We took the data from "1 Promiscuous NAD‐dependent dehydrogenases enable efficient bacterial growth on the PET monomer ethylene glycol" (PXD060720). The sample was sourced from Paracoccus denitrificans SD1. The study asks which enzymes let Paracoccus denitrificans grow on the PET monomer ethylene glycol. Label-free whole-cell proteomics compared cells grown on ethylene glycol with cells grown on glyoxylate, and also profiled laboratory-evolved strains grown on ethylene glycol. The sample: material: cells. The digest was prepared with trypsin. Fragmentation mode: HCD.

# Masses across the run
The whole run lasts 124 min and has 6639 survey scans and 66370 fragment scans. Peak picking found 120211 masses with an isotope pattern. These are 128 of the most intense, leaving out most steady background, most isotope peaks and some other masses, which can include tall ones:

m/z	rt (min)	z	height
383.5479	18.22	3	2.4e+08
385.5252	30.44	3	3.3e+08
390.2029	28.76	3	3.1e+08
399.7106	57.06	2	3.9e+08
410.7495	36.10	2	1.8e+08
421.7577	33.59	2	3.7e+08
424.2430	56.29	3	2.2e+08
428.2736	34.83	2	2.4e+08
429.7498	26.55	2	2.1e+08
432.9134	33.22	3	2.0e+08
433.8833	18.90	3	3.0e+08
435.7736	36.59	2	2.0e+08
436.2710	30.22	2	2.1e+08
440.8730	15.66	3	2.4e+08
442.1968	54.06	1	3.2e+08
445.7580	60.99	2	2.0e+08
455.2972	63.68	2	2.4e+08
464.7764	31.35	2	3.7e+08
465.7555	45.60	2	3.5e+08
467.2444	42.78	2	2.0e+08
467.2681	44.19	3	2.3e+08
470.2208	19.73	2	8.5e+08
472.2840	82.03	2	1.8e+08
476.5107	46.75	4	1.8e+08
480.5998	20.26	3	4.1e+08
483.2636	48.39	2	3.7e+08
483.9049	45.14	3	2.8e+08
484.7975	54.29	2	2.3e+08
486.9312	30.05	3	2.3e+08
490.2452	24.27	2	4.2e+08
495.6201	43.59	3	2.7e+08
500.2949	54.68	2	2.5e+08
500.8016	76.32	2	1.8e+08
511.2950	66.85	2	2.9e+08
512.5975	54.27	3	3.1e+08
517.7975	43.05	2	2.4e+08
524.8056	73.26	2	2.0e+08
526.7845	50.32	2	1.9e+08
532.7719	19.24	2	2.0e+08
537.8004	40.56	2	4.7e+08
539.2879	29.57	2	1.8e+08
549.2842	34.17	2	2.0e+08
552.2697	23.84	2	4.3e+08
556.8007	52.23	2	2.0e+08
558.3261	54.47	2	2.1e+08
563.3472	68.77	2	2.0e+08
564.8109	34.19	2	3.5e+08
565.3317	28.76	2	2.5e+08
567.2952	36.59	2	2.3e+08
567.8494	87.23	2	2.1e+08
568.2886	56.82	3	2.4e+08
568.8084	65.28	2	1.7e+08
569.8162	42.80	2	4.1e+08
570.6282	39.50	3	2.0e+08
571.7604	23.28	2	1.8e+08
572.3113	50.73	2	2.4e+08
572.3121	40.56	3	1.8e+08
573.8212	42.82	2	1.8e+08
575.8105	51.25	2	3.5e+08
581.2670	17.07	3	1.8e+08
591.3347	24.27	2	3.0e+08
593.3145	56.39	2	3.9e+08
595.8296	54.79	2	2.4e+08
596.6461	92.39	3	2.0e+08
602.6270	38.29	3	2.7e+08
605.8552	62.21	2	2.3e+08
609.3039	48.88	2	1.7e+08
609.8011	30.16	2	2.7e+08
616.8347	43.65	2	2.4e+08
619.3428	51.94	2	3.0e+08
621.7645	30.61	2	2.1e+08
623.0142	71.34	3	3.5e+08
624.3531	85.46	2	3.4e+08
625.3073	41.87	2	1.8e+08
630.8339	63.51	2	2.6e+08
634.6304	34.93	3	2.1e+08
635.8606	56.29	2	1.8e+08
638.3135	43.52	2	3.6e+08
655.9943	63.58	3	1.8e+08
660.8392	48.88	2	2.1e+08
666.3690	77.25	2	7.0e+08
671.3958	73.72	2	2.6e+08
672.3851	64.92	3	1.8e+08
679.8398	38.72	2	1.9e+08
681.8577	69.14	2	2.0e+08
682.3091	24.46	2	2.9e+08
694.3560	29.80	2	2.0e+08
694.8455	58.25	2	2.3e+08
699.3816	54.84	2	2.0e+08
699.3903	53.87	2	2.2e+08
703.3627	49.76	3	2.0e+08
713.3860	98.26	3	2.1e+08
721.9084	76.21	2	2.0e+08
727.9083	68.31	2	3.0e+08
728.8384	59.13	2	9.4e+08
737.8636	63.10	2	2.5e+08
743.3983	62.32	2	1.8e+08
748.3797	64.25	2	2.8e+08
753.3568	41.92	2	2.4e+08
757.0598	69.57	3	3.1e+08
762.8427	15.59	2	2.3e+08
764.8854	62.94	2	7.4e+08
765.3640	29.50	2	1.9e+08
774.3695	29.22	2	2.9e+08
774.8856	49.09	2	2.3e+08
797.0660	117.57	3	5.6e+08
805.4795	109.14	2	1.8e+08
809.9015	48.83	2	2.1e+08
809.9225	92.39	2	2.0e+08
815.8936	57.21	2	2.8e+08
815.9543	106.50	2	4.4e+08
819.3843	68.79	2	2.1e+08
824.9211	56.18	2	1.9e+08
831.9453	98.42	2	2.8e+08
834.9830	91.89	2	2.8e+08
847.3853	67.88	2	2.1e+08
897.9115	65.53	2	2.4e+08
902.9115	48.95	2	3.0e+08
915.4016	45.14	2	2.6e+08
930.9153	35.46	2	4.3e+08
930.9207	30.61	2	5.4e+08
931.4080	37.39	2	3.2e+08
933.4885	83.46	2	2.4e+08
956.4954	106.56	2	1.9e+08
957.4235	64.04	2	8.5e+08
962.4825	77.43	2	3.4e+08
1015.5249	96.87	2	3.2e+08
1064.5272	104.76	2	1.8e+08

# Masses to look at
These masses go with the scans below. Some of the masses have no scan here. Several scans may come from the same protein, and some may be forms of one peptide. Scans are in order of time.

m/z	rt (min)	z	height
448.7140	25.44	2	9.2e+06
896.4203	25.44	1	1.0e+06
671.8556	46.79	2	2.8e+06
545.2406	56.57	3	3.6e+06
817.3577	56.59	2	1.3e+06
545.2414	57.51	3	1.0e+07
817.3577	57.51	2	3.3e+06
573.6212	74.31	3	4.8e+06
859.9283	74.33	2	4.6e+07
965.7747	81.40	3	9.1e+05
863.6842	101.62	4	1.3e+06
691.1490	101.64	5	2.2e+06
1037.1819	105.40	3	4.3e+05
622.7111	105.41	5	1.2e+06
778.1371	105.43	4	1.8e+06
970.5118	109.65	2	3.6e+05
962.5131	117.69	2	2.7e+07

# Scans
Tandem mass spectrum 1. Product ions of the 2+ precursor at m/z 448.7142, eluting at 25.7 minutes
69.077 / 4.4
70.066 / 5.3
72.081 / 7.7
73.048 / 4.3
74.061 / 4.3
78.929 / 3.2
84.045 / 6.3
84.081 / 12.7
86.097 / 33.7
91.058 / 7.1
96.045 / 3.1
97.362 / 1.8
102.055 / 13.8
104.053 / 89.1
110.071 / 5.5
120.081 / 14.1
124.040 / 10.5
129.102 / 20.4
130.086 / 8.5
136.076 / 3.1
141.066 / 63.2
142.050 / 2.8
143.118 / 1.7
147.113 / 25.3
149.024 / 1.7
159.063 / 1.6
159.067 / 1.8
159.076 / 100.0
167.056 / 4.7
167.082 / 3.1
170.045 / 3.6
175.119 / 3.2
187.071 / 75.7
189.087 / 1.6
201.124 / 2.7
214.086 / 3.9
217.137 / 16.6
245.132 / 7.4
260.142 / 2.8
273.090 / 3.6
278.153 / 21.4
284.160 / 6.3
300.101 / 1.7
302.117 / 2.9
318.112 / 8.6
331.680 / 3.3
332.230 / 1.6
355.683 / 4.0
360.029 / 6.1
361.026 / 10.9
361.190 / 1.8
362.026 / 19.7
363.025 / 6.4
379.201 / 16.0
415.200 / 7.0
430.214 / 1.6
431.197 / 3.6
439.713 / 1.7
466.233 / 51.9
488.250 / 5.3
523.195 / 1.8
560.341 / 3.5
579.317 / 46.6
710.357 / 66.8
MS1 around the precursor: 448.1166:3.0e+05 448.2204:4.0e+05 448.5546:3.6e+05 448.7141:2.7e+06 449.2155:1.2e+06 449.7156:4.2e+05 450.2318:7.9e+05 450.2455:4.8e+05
Fragment matches: {"147.113": "y1", "278.153": "y2", "379.201": "y3", "466.233": "y4", "579.317": "y5", "710.357": "y6", "355.683": "y6++", "187.071": "b2", "318.112": "b3", "431.197": "b4", "129.102": "y1-H2O", "130.086": "y1-NH3", "260.142": "y2-H2O", "361.190": "y3-H2O", "300.101": "b3-H2O", "159.076": "a2", "439.713": "p-H2O++", "189.087": "int(ST)", "201.124": "int(LS)", "217.137": "int(ML-CO)", "245.132": "int(ML)", "74.061": "imm(T)", "84.045": "imm(E-H2O)", "84.081": "imm(K-NH3)", "86.097": "imm(L/I)", "102.055": "imm(E)", "104.053": "imm(M)"}
Candidates, best first:
1) GEMLSTMK, confident
Protein: Glutamine synthetase (Pden_4462, A1BAI2)

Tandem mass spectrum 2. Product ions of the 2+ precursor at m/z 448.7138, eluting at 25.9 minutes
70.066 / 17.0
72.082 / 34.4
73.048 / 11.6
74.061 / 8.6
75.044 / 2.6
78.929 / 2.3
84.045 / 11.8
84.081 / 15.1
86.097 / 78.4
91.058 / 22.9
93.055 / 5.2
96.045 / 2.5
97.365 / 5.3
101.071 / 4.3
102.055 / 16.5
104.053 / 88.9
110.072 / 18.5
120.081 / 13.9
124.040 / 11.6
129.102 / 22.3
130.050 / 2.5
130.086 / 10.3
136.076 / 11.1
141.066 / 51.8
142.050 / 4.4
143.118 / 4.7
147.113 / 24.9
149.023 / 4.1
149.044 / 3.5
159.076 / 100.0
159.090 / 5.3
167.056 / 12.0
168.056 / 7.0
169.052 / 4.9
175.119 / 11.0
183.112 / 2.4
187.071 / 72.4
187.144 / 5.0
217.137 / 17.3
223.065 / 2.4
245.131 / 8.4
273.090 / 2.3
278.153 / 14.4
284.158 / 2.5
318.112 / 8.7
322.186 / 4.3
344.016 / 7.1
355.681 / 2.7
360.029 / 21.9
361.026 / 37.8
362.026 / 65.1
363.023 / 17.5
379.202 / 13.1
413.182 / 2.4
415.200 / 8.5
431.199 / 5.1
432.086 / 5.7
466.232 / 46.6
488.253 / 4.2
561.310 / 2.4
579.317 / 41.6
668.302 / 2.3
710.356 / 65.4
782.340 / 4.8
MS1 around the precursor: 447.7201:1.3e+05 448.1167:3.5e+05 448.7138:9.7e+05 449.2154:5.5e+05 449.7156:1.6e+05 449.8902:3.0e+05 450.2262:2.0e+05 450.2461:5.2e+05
The same precursor as scan 1 and at about the same time. Recurring here: that scan's b4, y1, y2, y3, y4, y5, y6 and y6++.
Fragment matches: {"147.113": "y1", "278.153": "y2", "379.202": "y3", "466.232": "y4", "579.317": "y5", "710.356": "y6", "355.681": "y6++", "187.071": "b2", "318.112": "b3", "431.199": "b4", "129.102": "y1-H2O", "130.086": "y1-NH3", "561.310": "y5-H2O", "413.182": "b4-H2O", "159.076": "a2", "217.137": "int(ML-CO)", "245.131": "int(ML)", "74.061": "imm(T)", "84.045": "imm(E-H2O)", "84.081": "imm(K-NH3)", "86.097": "imm(L/I)", "102.055": "imm(E)", "104.053": "imm(M)"}
Candidates, best first:
1) GEMLSTMK, confident
Protein: Glutamine synthetase (Pden_4462, A1BAI2)

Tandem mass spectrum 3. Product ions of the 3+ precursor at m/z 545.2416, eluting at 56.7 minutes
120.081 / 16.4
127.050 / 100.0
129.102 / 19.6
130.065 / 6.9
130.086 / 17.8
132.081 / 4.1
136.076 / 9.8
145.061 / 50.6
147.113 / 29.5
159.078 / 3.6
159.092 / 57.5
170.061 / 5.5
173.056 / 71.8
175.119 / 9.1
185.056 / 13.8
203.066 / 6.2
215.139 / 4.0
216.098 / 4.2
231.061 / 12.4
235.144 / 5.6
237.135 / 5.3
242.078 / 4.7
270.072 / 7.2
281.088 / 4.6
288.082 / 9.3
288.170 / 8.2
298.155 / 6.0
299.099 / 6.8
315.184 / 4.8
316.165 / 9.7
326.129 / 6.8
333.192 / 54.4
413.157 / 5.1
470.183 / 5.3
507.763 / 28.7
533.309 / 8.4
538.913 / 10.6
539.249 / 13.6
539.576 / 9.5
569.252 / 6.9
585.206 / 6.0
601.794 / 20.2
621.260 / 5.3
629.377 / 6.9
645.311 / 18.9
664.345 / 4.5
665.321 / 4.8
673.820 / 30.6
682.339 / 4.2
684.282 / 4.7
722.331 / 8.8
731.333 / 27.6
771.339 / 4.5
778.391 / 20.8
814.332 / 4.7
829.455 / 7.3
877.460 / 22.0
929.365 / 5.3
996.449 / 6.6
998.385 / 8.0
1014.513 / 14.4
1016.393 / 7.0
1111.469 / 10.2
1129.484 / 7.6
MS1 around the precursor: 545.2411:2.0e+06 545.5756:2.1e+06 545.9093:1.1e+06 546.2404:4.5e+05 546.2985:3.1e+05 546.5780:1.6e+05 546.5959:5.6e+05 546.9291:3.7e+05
Fragment matches: {"147.113": "y1", "333.192": "y2", "533.309": "y4", "664.345": "y5", "778.391": "y6", "877.460": "y7", "1014.513": "y8", "507.763": "y8++", "601.794": "y10++", "645.311": "y11++", "673.820": "y12++", "731.333": "y13++", "173.056": "b2", "288.082": "b3", "129.102": "y1-H2O", "130.086": "y1-NH3", "315.184": "y2-H2O", "316.165": "y2-NH3", "722.331": "y13-H2O++", "270.072": "b3-H2O", "145.061": "a2", "203.066": "int(DN(+0.98)-CO)", "231.061": "int(DN(+0.98))", "237.135": "int(HV)", "326.129": "int(GMH)", "413.157": "int(SGMH)", "159.092": "imm(W)"}
Candidates, best first:
1) GDN(+0.98)GSGMHVNMSIWK, fairly confident
Protein: Glutamine synthetase (Pden_4462, A1BAI2)

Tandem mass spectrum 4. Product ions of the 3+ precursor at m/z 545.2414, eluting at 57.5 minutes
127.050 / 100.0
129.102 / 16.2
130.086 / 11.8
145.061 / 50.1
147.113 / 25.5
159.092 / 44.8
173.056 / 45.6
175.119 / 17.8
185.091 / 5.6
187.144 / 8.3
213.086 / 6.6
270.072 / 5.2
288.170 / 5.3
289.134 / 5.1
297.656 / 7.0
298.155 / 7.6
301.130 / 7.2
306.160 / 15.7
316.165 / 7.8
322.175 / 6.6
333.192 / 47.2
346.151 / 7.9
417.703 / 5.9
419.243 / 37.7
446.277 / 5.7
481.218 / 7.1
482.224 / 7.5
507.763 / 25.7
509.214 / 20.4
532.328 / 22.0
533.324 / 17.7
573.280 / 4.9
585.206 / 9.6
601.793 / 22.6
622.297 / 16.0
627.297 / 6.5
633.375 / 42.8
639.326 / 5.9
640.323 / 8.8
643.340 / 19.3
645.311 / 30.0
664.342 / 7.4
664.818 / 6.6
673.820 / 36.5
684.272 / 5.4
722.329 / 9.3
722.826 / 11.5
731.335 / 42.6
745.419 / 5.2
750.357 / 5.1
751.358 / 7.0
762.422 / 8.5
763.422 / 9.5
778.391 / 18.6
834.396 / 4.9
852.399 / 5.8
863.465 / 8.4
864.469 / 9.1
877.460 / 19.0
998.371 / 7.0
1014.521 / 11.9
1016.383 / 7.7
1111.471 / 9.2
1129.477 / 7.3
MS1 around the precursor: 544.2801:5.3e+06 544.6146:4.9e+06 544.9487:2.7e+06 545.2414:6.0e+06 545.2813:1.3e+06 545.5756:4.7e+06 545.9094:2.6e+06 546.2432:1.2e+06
Same precursor as scan 3. Shared peaks include scan 3's y6, y7, y8, y8++, y10++, y11++, y12++ and y13++.
Fragment matches: {"147.113": "y1", "333.192": "y2", "446.277": "y3", "778.391": "y6", "877.460": "y7", "1014.521": "y8", "507.763": "y8++", "573.280": "y9++", "601.793": "y10++", "645.311": "y11++", "673.820": "y12++", "731.335": "y13++", "173.056": "b2", "129.102": "y1-H2O", "130.086": "y1-NH3", "316.165": "y2-NH3", "664.818": "y12-H2O++", "722.329": "y13-H2O++", "722.826": "y13-NH3++", "270.072": "b3-H2O", "145.061": "a2", "159.092": "imm(W)"}
Candidates, best first:
1) GDN(+0.98)GSGMHVNMSIWK, fairly confident
Protein: Glutamine synthetase (Pden_4462, A1BAI2)

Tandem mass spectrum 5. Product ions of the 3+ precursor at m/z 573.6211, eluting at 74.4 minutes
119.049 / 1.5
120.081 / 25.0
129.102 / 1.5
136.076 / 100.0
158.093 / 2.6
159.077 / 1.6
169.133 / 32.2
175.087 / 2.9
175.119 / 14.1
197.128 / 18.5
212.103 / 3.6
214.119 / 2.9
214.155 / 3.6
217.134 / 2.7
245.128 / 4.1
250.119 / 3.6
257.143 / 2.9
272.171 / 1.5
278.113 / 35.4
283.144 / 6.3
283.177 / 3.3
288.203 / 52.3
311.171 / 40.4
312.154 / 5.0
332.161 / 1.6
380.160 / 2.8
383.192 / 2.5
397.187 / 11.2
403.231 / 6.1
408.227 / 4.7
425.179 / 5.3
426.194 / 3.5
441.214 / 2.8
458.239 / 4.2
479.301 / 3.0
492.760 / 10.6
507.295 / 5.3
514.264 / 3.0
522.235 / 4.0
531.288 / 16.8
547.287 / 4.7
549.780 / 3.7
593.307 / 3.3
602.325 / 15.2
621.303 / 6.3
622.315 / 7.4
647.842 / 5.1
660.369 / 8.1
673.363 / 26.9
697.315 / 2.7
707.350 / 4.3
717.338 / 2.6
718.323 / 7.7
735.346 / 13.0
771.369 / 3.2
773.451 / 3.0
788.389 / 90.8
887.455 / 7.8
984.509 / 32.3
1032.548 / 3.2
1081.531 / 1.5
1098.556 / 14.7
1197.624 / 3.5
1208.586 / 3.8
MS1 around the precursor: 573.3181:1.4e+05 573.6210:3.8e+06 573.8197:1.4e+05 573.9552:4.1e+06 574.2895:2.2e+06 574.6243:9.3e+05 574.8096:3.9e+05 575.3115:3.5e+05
Fragment matches: {"175.119": "y1", "288.203": "y2", "403.231": "y3", "531.288": "y4", "602.325": "y5", "673.363": "y6", "788.389": "y7", "887.455": "y8", "984.509": "y9", "492.760": "y9++", "1098.556": "y10", "549.780": "y10++", "1197.624": "y11", "647.842": "y12++", "278.113": "b3", "425.179": "b4", "522.235": "b5", "621.303": "b6", "735.346": "b7", "158.093": "y1-NH3", "514.264": "y4-NH3", "257.143": "y4-H2O++", "771.369": "y7-NH3", "1081.531": "y10-NH3", "717.338": "b7-H2O", "718.323": "b7-NH3", "250.119": "a3", "397.187": "a4", "593.307": "a6", "707.350": "a7", "169.133": "int(PV-CO)", "197.128": "int(PV)", "212.103": "int(NP)", "214.119": "int(VN)", "217.134": "int(FP-CO)", "245.128": "int(FP)", "311.171": "int(PVN)", "312.154": "int(PVD)", "383.192": "int(PVDA)", "408.227": "int(PVNP)", "458.239": "int(FPVN)", "507.295": "int(PVNPV)", "622.315": "int(PVNPVD)", "120.081": "imm(F)", "136.076": "imm(Y)"}
Candidates, best first:
1) GGYFPVNPVDAAQDIR, confident
Protein: Glutamine synthetase (Pden_4462, A1BAI2)

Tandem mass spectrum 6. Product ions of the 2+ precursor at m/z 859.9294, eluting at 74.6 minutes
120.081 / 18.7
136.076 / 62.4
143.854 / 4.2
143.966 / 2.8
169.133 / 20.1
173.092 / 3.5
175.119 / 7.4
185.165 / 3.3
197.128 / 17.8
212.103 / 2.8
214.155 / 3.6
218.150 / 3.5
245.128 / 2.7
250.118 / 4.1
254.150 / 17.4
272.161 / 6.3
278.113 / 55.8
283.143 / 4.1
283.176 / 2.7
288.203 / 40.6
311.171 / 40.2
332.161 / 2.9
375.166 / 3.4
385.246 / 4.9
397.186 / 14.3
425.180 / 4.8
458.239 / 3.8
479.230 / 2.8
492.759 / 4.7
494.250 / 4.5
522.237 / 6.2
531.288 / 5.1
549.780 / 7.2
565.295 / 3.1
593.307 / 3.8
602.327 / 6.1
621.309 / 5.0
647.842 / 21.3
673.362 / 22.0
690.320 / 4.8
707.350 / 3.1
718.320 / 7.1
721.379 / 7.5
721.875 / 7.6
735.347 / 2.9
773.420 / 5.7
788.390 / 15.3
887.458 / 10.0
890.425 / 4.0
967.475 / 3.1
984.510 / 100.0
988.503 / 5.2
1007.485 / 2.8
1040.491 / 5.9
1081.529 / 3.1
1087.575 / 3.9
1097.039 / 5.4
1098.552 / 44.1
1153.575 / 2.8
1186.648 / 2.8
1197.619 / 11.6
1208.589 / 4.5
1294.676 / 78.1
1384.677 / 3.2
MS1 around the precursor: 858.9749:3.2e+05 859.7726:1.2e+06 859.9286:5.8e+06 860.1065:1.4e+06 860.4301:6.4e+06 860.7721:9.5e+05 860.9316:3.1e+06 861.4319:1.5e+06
The same neutral mass as scan 5, at another charge and at about the same time. The peaks in common include that scan's y7, y8, y9, y9++, y10, y10++, y11 and y12++.
Fragment matches: {"175.119": "y1", "288.203": "y2", "531.288": "y4", "602.327": "y5", "673.362": "y6", "788.390": "y7", "887.458": "y8", "984.510": "y9", "492.759": "y9++", "1098.552": "y10", "549.780": "y10++", "1197.619": "y11", "1294.676": "y12", "647.842": "y12++", "721.379": "y13++", "278.113": "b3", "425.180": "b4", "522.237": "b5", "621.309": "b6", "735.347": "b7", "1081.529": "y10-NH3", "718.320": "b7-NH3", "250.118": "a3", "397.186": "a4", "593.307": "a6", "707.350": "a7", "169.133": "int(PV-CO)", "197.128": "int(PV)", "212.103": "int(NP)", "245.128": "int(FP)", "311.171": "int(PVN)", "458.239": "int(FPVN)", "120.081": "imm(F)", "136.076": "imm(Y)", "721.875": "y13++ isotope"}
Candidates, best first:
1) GGYFPVNPVDAAQDIR, confident
Protein: Glutamine synthetase (Pden_4462, A1BAI2)
Further peaks fit a co-eluting peptide: GAHLAMYYADEAVVVTNPEVSSVR, charge 3, m/z 860.09; its peaks: y7 773.420, y9 988.503, y10 1087.575, y11 1186.648

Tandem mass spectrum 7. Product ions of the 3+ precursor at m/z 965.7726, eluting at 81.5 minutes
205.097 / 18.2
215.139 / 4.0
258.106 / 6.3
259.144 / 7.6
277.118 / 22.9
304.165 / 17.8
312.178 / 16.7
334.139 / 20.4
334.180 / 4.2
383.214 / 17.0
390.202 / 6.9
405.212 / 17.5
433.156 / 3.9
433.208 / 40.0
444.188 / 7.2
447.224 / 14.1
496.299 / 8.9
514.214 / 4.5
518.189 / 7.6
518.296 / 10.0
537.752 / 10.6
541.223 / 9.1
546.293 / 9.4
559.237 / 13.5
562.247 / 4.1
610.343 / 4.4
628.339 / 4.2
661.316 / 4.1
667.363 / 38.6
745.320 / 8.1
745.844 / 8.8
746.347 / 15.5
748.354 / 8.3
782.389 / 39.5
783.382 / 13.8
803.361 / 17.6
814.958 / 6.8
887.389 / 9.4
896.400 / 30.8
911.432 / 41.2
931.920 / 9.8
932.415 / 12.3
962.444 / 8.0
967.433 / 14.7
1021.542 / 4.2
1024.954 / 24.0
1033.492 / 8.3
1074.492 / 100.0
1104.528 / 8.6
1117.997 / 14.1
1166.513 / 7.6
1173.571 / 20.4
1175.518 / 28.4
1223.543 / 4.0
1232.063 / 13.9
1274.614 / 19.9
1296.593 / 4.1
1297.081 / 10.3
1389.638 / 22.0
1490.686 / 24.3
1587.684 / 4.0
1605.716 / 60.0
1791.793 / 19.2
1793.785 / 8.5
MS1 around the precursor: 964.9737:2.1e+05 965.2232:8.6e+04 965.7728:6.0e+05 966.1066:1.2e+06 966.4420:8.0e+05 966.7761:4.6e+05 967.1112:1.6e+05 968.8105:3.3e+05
Fragment matches: {"312.178": "y2", "383.214": "y3", "496.299": "y4", "610.343": "y5", "667.363": "y6", "782.389": "y7", "911.432": "y8", "1074.492": "y9", "537.752": "y9++", "1173.571": "y10", "1274.614": "y11", "1389.638": "y12", "1490.686": "y13", "745.844": "y13++", "1605.716": "y14", "803.361": "y14++", "1791.793": "y15", "896.400": "y15++", "931.920": "y16++", "967.433": "y17++", "1024.954": "y18++", "1117.997": "y20++", "1175.518": "y21++", "1232.063": "y22++", "1296.593": "y23++", "304.165": "b3", "433.208": "b4", "546.293": "b5", "661.316": "b6", "748.354": "b7", "962.444": "b9", "1033.492": "b10", "1104.528": "b11", "887.389": "y15-H2O++", "1166.513": "y21-H2O++", "1223.543": "y22-NH3++", "405.212": "a4", "518.296": "a5", "205.097": "int(GF)", "258.106": "int(DAA)", "277.118": "int(FE)", "334.139": "int(GFE)", "390.202": "int(FEI)", "433.156": "int(N(+0.98)TDT)", "444.188": "int(DAAW)", "447.224": "int(GFEI)", "518.189": "int(WN(+0.98)TD)", "746.347": "y13++ isotope", "932.415": "y16++ isotope"}
Candidates, best first:
1) VGFEIDSVDAAWN(+0.98)TDTVYEDGNLAHR, confident
Protein: Glutamine synthetase (Pden_4462, A1BAI2)

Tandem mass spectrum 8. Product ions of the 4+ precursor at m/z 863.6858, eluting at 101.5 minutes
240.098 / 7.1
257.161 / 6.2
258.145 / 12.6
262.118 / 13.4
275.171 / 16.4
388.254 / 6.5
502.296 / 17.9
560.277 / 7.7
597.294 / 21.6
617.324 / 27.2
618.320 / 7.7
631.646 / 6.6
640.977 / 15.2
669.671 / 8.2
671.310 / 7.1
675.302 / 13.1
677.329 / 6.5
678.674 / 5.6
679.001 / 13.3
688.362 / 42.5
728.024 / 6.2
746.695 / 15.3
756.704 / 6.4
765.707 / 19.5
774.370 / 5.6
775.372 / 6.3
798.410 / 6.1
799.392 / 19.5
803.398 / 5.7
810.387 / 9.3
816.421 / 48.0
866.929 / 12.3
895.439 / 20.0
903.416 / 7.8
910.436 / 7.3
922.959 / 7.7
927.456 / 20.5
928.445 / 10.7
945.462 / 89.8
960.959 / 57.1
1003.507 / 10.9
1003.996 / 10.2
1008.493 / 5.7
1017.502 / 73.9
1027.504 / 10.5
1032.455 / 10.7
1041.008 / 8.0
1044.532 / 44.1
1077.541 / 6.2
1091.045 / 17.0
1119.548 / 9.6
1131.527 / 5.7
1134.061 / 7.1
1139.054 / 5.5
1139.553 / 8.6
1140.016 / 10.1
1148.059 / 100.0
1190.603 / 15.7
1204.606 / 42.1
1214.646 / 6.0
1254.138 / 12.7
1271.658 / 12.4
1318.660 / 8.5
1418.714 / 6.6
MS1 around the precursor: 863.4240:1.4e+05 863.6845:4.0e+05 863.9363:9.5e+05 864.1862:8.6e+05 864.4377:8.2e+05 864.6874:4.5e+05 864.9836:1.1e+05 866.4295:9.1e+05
Fragment matches: {"275.171": "y2", "388.254": "y3", "502.296": "y4", "688.362": "y6", "816.421": "y7", "945.462": "y8", "1044.532": "y9", "1214.646": "y11", "1271.658": "y12", "1418.714": "y13", "677.329": "b12++", "810.387": "b14++", "866.929": "b15++", "895.439": "b16++", "597.294": "b16+++", "960.959": "b17++", "640.977": "b17+++", "1017.502": "b18++", "678.674": "b18+++", "1091.045": "b19++", "1119.548": "b20++", "746.695": "b20+++", "1148.059": "b21++", "765.707": "b21+++", "1204.606": "b22++", "803.398": "b22+++", "1254.138": "b23++", "1318.660": "b24++", "257.161": "y2-H2O", "258.145": "y2-NH3", "798.410": "y7-H2O", "799.392": "y7-NH3", "927.456": "y8-H2O", "928.445": "y8-NH3", "1027.504": "y9-NH3", "1008.493": "b18-H2O++", "1139.054": "b21-H2O++", "1139.553": "b21-NH3++", "262.118": "int(FGG)"}
Candidates, best first:
1) VDKHHHEVATAQHELGMIFGGLVEQADNIQK, confident
Protein: Glutamine synthetase (Pden_4462, A1BAI2)

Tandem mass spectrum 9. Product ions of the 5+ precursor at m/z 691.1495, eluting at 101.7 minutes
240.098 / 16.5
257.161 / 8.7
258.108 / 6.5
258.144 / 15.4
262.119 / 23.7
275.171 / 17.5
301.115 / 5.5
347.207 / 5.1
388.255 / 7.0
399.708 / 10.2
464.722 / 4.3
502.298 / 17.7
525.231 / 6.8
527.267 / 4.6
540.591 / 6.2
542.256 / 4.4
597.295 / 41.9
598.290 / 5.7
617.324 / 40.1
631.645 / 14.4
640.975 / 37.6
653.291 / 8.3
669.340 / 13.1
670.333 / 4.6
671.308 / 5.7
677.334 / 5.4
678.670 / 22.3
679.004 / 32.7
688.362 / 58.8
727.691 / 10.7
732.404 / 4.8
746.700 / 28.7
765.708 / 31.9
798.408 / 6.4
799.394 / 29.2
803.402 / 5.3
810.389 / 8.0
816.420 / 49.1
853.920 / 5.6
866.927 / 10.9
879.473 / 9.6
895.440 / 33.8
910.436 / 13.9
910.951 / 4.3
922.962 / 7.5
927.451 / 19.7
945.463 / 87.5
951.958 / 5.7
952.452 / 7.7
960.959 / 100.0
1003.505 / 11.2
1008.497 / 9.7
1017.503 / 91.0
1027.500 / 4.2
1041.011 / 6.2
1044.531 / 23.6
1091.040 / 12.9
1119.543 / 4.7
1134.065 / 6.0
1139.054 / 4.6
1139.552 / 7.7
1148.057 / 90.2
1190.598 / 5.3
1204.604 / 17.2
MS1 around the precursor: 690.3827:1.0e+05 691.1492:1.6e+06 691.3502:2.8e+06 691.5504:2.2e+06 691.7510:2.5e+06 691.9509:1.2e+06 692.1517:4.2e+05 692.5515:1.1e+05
The same neutral mass as scan 8, in a different charge state and at about the same time. Shared peaks include scan 8's b22+++, y2, y3, y4, y6, y7, y8 and y9.
Fragment matches: {"275.171": "y2", "388.255": "y3", "502.298": "y4", "688.362": "y6", "816.420": "y7", "945.463": "y8", "1044.531": "y9", "527.267": "b9++", "677.334": "b12++", "810.389": "b14++", "540.591": "b14+++", "866.927": "b15++", "895.440": "b16++", "597.295": "b16+++", "960.959": "b17++", "640.975": "b17+++", "1017.503": "b18++", "678.670": "b18+++", "1091.040": "b19++", "727.691": "b19+++", "1119.543": "b20++", "746.700": "b20+++", "1148.057": "b21++", "765.708": "b21+++", "1204.604": "b22++", "803.402": "b22+++", "257.161": "y2-H2O", "258.144": "y2-NH3", "798.408": "y7-H2O", "799.394": "y7-NH3", "399.708": "y7-H2O++", "927.451": "y8-H2O", "464.722": "y8-NH3++", "1027.500": "y9-NH3", "951.958": "b17-H2O++", "952.452": "b17-NH3++", "1008.497": "b18-H2O++", "1139.054": "b21-H2O++", "1139.552": "b21-NH3++", "240.098": "int(EQ-H2O)", "258.108": "int(EQ)", "262.119": "int(FGG)", "301.115": "int(ADN)", "679.004": "b18+++ isotope"}
Candidates, best first:
1) VDKHHHEVATAQHELGMIFGGLVEQADNIQK, confident
Protein: Glutamine synthetase (Pden_4462, A1BAI2)

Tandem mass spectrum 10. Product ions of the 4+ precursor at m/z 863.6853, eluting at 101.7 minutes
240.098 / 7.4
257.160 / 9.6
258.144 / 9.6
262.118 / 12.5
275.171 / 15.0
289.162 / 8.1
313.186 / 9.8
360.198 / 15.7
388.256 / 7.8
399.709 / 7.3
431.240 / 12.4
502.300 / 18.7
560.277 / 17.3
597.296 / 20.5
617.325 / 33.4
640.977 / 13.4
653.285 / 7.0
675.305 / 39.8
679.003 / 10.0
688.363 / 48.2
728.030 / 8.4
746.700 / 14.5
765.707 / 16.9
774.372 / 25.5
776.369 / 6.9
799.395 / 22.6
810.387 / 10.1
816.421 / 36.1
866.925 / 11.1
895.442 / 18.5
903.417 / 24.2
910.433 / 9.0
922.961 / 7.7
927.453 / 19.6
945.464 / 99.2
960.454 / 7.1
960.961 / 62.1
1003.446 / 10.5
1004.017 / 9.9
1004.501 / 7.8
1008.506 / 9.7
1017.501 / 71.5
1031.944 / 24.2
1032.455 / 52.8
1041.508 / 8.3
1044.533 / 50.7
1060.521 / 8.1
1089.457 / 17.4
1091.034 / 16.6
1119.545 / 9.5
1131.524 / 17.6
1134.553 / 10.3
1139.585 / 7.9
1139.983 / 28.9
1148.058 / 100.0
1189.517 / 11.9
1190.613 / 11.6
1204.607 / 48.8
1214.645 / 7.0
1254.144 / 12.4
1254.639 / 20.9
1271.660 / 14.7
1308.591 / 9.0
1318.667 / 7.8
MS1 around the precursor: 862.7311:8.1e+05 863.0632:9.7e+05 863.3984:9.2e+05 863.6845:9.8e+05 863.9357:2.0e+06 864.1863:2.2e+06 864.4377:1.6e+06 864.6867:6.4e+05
The same neutral mass as scan 9, at another charge and at about the same time. Recurring here: that scan's b22++, y2, y3, y4, y6, y7, y8 and y9.
Fragment matches: {"275.171": "y2", "388.256": "y3", "502.300": "y4", "688.363": "y6", "816.421": "y7", "945.464": "y8", "1044.533": "y9", "1214.645": "y11", "1271.660": "y12", "810.387": "b14++", "866.925": "b15++", "895.442": "b16++", "597.296": "b16+++", "960.961": "b17++", "640.977": "b17+++", "1017.501": "b18++", "1091.034": "b19++", "1119.545": "b20++", "746.700": "b20+++", "1148.058": "b21++", "765.707": "b21+++", "1204.607": "b22++", "1254.144": "b23++", "1318.667": "b24++", "257.160": "y2-H2O", "258.144": "y2-NH3", "799.395": "y7-NH3", "399.709": "y7-H2O++", "927.453": "y8-H2O", "1254.639": "y12-NH3", "1008.506": "b18-H2O++", "262.118": "int(FGG)"}
Candidates, best first:
1) VDKHHHEVATAQHELGMIFGGLVEQADNIQK, confident
Protein: Glutamine synthetase (Pden_4462, A1BAI2)

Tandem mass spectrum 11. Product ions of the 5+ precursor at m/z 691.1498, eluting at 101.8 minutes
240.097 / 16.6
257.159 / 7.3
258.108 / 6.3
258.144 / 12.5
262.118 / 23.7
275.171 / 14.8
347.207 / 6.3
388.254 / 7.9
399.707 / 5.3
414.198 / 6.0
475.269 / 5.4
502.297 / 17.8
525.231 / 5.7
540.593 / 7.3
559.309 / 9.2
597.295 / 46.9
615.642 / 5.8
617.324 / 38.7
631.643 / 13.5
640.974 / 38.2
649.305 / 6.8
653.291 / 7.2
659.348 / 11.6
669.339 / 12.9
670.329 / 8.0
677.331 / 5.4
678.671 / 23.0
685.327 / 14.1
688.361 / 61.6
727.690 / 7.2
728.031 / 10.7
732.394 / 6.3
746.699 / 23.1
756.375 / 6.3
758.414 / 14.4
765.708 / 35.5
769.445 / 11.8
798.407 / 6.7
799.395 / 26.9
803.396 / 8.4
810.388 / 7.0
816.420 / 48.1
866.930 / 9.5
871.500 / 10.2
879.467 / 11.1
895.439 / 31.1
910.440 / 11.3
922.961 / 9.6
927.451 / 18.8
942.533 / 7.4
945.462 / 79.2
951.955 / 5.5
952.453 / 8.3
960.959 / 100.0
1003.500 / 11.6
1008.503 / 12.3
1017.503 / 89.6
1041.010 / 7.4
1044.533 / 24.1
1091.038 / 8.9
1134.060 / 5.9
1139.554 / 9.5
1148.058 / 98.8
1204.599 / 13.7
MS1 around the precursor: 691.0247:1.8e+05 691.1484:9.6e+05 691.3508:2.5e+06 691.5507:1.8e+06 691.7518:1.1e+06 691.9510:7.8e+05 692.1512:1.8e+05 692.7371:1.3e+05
Same neutral mass as scan 10, at another charge and at about the same time. Shared peaks include scan 10's b22++, y2, y3, y4, y6, y7, y8 and y9.
Fragment matches: {"275.171": "y2", "388.254": "y3", "502.297": "y4", "688.361": "y6", "816.420": "y7", "945.462": "y8", "1044.533": "y9", "677.331": "b12++", "810.388": "b14++", "540.593": "b14+++", "866.930": "b15++", "895.439": "b16++", "597.295": "b16+++", "960.959": "b17++", "640.974": "b17+++", "1017.503": "b18++", "678.671": "b18+++", "1091.038": "b19++", "727.690": "b19+++", "746.699": "b20+++", "1148.058": "b21++", "765.708": "b21+++", "1204.599": "b22++", "803.396": "b22+++", "257.159": "y2-H2O", "258.144": "y2-NH3", "798.407": "y7-H2O", "799.395": "y7-NH3", "399.707": "y7-H2O++", "927.451": "y8-H2O", "951.955": "b17-H2O++", "952.453": "b17-NH3++", "1008.503": "b18-H2O++", "1139.554": "b21-NH3++", "240.097": "int(EQ-H2O)", "258.108": "int(EQ)", "262.118": "int(FGG)", "414.198": "int(ADNI)", "728.031": "b19+++ isotope"}
Candidates, best first:
1) VDKHHHEVATAQHELGMIFGGLVEQADNIQK, confident
Protein: Glutamine synthetase (Pden_4462, A1BAI2)

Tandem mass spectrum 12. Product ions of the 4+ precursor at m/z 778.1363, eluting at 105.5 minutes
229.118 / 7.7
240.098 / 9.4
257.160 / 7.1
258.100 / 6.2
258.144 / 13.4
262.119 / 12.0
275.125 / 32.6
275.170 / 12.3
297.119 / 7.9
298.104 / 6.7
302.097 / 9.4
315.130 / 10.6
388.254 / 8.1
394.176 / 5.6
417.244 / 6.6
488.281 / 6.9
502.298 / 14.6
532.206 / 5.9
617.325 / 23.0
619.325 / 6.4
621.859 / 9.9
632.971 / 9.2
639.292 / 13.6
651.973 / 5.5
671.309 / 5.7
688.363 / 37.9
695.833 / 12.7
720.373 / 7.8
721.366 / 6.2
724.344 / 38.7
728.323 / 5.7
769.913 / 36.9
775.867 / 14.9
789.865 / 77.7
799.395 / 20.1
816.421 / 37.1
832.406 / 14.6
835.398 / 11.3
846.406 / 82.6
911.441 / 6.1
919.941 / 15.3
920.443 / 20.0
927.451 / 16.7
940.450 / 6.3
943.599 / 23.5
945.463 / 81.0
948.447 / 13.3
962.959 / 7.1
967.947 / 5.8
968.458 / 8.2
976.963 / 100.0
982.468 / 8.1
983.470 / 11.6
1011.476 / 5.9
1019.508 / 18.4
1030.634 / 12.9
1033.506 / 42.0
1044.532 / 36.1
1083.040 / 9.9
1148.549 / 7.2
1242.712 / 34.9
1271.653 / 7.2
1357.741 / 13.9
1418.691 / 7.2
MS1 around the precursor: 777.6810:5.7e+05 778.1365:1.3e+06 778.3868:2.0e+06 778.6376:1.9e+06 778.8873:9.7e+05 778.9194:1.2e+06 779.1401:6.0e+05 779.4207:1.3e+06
Against scan 9, this peptide measures about 342.20 Da lighter. Recurring here: that scan's y2, y3, y4, y6, y7, y8 and y9. Moved by the same mass, divided by the ion's charge: that scan's b14++ to 639.292 (b11++ here), b15++ to 695.833 (b12++ here), b16++ to 724.344 (b13++ here), b17++ to 789.865 (b14++ here), b18++ to 846.406 (b15++ here).
Fragment matches: {"275.170": "y2", "388.254": "y3", "502.298": "y4", "617.325": "y5", "688.363": "y6", "816.421": "y7", "945.463": "y8", "1044.532": "y9", "1271.653": "y12", "275.125": "b2", "1011.476": "b9", "639.292": "b11++", "695.833": "b12++", "724.344": "b13++", "789.865": "b14++", "846.406": "b15++", "919.941": "b16++", "948.447": "b17++", "976.963": "b18++", "1033.506": "b19++", "1083.040": "b20++", "257.160": "y2-H2O", "258.144": "y2-NH3", "799.395": "y7-NH3", "927.451": "y8-H2O", "394.176": "b3-H2O", "229.118": "int(EV)", "262.119": "int(FGG)", "920.443": "b16++ isotope"}
Candidates, best first:
1) HHHEVATAQHELGMIFGGLVEQADNIQK, confident
Protein: Glutamine synthetase (Pden_4462, A1BAI2)
Further peaks fit a co-eluting peptide: QADPDSPFAILAALK, charge 2, m/z 778.92; its peaks: b3 315.130, y9 943.599, y10 1030.634, y12 1242.712, y13 1357.741

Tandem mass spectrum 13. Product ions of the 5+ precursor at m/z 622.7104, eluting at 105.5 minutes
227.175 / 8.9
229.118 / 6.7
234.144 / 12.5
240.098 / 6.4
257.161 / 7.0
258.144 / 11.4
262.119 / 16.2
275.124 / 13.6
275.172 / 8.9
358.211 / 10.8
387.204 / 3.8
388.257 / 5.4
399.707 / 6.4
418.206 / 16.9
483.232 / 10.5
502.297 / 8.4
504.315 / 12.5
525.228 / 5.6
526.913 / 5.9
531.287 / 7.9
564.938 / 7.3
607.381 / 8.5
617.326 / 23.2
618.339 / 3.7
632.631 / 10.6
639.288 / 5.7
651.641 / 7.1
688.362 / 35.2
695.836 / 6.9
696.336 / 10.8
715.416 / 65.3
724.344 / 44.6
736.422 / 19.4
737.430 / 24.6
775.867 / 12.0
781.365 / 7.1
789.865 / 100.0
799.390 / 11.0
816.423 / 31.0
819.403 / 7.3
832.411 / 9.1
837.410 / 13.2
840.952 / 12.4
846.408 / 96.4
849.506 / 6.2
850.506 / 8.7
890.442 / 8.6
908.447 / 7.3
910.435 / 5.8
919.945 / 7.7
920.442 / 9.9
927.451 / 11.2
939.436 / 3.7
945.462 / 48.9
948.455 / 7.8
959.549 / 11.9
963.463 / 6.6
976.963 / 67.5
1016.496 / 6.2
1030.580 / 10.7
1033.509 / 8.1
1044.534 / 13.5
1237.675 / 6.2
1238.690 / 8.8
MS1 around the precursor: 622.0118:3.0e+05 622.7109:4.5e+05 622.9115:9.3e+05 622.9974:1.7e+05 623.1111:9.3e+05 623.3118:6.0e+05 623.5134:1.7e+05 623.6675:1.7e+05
The same neutral mass as scan 12, in a different charge state and at about the same time. The peaks in common include scan 12's y2, y3, y4, y5, y6, y7, y8 and y9.
Fragment matches: {"275.172": "y2", "388.257": "y3", "502.297": "y4", "617.326": "y5", "688.362": "y6", "816.423": "y7", "945.462": "y8", "1044.534": "y9", "275.124": "b2", "639.288": "b11++", "695.836": "b12++", "724.344": "b13++", "483.232": "b13+++", "789.865": "b14++", "526.913": "b14+++", "846.408": "b15++", "919.945": "b16++", "948.455": "b17++", "632.631": "b17+++", "976.963": "b18++", "651.641": "b18+++", "1033.509": "b19++", "257.161": "y2-H2O", "258.144": "y2-NH3", "799.390": "y7-NH3", "399.707": "y7-H2O++", "927.451": "y8-H2O", "837.410": "b15-H2O++", "939.436": "b17-H2O++", "229.118": "int(EV)", "262.119": "int(FGG)", "696.336": "b12++ isotope", "920.442": "b16++ isotope"}
Candidates, best first:
1) HHHEVATAQHELGMIFGGLVEQADNIQK, confident
Protein: Glutamine synthetase (Pden_4462, A1BAI2)
Further peaks fit a co-eluting peptide: ILNPMGTTDAIEFLISK, charge 3, m/z 621.67; its peaks: b2 227.175, y2 234.144, y5 607.381, y6 736.422, y7 849.506, y11 1237.675

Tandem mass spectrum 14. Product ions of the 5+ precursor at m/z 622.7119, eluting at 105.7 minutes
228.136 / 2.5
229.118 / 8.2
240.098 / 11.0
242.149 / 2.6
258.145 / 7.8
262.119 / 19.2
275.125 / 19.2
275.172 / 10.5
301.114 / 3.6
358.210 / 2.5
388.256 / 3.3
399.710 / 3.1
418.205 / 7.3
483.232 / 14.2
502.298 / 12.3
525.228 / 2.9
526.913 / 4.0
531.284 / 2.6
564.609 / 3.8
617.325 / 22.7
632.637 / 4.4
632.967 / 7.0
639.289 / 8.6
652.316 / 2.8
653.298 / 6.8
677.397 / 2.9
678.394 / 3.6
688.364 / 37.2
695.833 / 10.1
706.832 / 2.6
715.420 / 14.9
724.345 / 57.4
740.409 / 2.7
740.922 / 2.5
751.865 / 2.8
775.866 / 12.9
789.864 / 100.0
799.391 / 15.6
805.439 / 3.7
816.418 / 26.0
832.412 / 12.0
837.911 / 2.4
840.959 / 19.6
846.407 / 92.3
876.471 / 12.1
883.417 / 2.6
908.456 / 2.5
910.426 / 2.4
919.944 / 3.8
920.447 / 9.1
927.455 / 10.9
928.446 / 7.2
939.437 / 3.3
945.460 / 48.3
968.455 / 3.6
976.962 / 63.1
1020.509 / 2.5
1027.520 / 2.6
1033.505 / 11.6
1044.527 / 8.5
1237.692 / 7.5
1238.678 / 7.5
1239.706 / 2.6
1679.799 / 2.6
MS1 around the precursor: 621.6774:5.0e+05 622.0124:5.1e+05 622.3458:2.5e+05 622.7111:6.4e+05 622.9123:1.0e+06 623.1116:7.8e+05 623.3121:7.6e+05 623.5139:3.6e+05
Same neutral mass as scan 12, in a different charge state and at about the same time. Shared peaks include that scan's y2, y3, y4, y5, y6, y7, y8 and y9.
Fragment matches: {"275.172": "y2", "388.256": "y3", "502.298": "y4", "617.325": "y5", "688.364": "y6", "816.418": "y7", "945.460": "y8", "1044.527": "y9", "275.125": "b2", "883.417": "b8", "639.289": "b11++", "695.833": "b12++", "724.345": "b13++", "483.232": "b13+++", "789.864": "b14++", "526.913": "b14+++", "846.407": "b15++", "564.609": "b15+++", "919.944": "b16++", "632.637": "b17+++", "976.962": "b18++", "1033.505": "b19++", "258.145": "y2-NH3", "799.391": "y7-NH3", "399.710": "y7-H2O++", "927.455": "y8-H2O", "968.455": "b18-NH3++", "228.136": "int(NI)", "229.118": "int(EV)", "242.149": "int(IQ)", "262.119": "int(FGG)", "301.114": "int(ADN)", "632.967": "b17+++ isotope"}
Candidates, best first:
1) HHHEVATAQHELGMIFGGLVEQADNIQK, confident
Protein: Glutamine synthetase (Pden_4462, A1BAI2)

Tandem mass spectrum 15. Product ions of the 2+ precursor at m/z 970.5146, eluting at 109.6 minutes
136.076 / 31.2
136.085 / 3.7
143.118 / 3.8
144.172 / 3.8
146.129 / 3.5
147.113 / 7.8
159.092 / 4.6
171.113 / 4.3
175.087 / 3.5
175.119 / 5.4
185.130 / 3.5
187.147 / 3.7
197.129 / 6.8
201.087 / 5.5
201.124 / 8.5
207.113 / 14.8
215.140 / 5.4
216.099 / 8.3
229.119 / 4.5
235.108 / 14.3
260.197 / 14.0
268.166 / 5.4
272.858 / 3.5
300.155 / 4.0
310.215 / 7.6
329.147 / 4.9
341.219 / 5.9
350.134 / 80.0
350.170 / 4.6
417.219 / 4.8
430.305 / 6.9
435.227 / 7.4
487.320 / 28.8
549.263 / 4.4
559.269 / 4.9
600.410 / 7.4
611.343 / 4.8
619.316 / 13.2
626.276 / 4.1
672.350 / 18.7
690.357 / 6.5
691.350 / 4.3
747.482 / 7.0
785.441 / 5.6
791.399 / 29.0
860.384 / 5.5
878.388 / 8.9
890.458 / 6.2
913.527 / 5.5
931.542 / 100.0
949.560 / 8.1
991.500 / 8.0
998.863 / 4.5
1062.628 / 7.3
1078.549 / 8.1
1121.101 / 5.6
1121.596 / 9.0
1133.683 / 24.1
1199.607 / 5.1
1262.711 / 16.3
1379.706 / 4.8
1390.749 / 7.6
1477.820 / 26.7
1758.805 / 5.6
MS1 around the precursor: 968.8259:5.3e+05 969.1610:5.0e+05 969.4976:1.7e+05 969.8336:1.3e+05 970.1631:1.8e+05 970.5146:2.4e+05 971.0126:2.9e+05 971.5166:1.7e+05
Fragment matches: {"147.113": "y1", "260.197": "y2", "430.305": "y4", "487.320": "y5", "600.410": "y6", "747.482": "y7", "949.560": "y8", "1062.628": "y9", "1133.683": "y10", "1262.711": "y11", "1390.749": "y12", "1477.820": "y13", "235.108": "b2", "350.134": "b3", "878.388": "b8", "860.384": "b8-H2O", "207.113": "a2", "143.118": "int(IG-CO)", "171.113": "int(IG)", "185.130": "int(AL)", "201.087": "int(EA)", "201.124": "int(LS)", "216.099": "int(SQ)", "229.119": "int(DL)", "300.155": "int(ADL)", "329.147": "int(QEA)", "341.219": "int(IGGI)", "136.076": "imm(Y)", "159.092": "imm(W)"}
Candidates, best first:
1) YADLSQEALW(+15.99)FIGGILK, fairly confident
Protein: Glutamine synthetase (Pden_4462, A1BAI2)

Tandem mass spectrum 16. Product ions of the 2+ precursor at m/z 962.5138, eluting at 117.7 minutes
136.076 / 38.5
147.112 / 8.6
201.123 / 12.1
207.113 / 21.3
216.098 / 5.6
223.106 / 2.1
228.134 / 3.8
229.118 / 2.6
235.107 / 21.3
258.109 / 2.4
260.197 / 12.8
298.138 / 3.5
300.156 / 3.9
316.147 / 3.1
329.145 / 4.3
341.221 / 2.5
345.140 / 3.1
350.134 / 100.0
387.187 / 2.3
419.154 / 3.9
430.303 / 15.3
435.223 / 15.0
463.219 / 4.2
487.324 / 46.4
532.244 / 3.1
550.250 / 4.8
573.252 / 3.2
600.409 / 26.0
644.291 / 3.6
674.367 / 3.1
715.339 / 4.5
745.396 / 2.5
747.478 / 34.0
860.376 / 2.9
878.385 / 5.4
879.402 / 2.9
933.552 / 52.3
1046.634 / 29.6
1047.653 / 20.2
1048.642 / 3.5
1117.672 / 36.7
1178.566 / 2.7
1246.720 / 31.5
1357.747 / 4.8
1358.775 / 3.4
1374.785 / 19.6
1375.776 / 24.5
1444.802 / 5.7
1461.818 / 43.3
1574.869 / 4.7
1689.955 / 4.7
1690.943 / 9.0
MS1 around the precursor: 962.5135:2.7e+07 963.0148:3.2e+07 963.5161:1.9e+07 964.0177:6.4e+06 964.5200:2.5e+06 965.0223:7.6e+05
Compared with scan 15, the neutral mass is about 16.00 Da lighter. Recurring here: scan 15's b3, b8, y1, y2, y4, y5, y6 and y7. Shifted by that mass: scan 15's y8 to 933.552, y9 to 1046.634, y10 to 1117.672, y11 to 1246.720, y13 to 1461.818.
Fragment matches: {"147.112": "y1", "260.197": "y2", "430.303": "y4", "487.324": "y5", "600.409": "y6", "747.478": "y7", "933.552": "y8", "1046.634": "y9", "1117.672": "y10", "1246.720": "y11", "1374.785": "y12", "1461.818": "y13", "235.107": "b2", "350.134": "b3", "463.219": "b4", "550.250": "b5", "878.385": "b8", "1357.747": "y12-NH3", "1444.802": "y13-NH3", "532.244": "b5-H2O", "860.376": "b8-H2O", "207.113": "a2", "435.223": "a4", "201.123": "int(LS)", "216.098": "int(SQ)", "228.134": "int(IGG)", "229.118": "int(DL)", "258.109": "int(QE)", "300.156": "int(ADL)", "329.145": "int(QEA)", "341.221": "int(IGGI)", "345.140": "int(SQE)", "387.187": "int(ADLS)", "136.076": "imm(Y)", "1375.776": "y12 isotope"}
Candidates, best first:
1) YADLSQEALWFIGGILK, confident
Protein: Glutamine synthetase (Pden_4462, A1BAI2)

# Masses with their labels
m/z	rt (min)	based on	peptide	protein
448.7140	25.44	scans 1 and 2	GEMLSTMK	Glutamine synthetase (A1BAI2)
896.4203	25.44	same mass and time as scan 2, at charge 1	GEMLSTMK	Glutamine synthetase (A1BAI2)
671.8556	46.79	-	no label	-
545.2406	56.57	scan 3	GDN(+0.98)GSGMHVNMSIWK	Glutamine synthetase (A1BAI2)
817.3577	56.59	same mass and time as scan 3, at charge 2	GDN(+0.98)GSGMHVNMSIWK	Glutamine synthetase (A1BAI2)
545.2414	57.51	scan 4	GDN(+0.98)GSGMHVNMSIWK	Glutamine synthetase (A1BAI2)
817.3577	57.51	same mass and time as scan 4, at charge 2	GDN(+0.98)GSGMHVNMSIWK	Glutamine synthetase (A1BAI2)
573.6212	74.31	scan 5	GGYFPVNPVDAAQDIR	Glutamine synthetase (A1BAI2)
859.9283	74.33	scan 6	GGYFPVNPVDAAQDIR	Glutamine synthetase (A1BAI2)
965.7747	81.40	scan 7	VGFEIDSVDAAWN(+0.98)TDTVYEDGNLAHR	Glutamine synthetase (A1BAI2)
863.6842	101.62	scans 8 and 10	VDKHHHEVATAQHELGMIFGGLVEQADNIQK	Glutamine synthetase (A1BAI2)
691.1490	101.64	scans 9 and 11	VDKHHHEVATAQHELGMIFGGLVEQADNIQK	Glutamine synthetase (A1BAI2)
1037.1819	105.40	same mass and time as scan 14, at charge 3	HHHEVATAQHELGMIFGGLVEQADNIQK	Glutamine synthetase (A1BAI2)
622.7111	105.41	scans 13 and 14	HHHEVATAQHELGMIFGGLVEQADNIQK	Glutamine synthetase (A1BAI2)
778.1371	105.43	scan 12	HHHEVATAQHELGMIFGGLVEQADNIQK	Glutamine synthetase (A1BAI2)
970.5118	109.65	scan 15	YADLSQEALW(+15.99)FIGGILK	Glutamine synthetase (A1BAI2)
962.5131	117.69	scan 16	YADLSQEALWFIGGILK	Glutamine synthetase (A1BAI2)

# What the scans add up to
- Scans 1, 2, 3, 4, 5, 6, 7, 8, 9, 10, 11, 12, 13, 14, 15 and 16: 7 peptides of Glutamine synthetase (Pden_4462, A1BAI2). These scans cover residues 148-173, 178-201, 207-237, 262-276 and 287-303 of its 468 residues.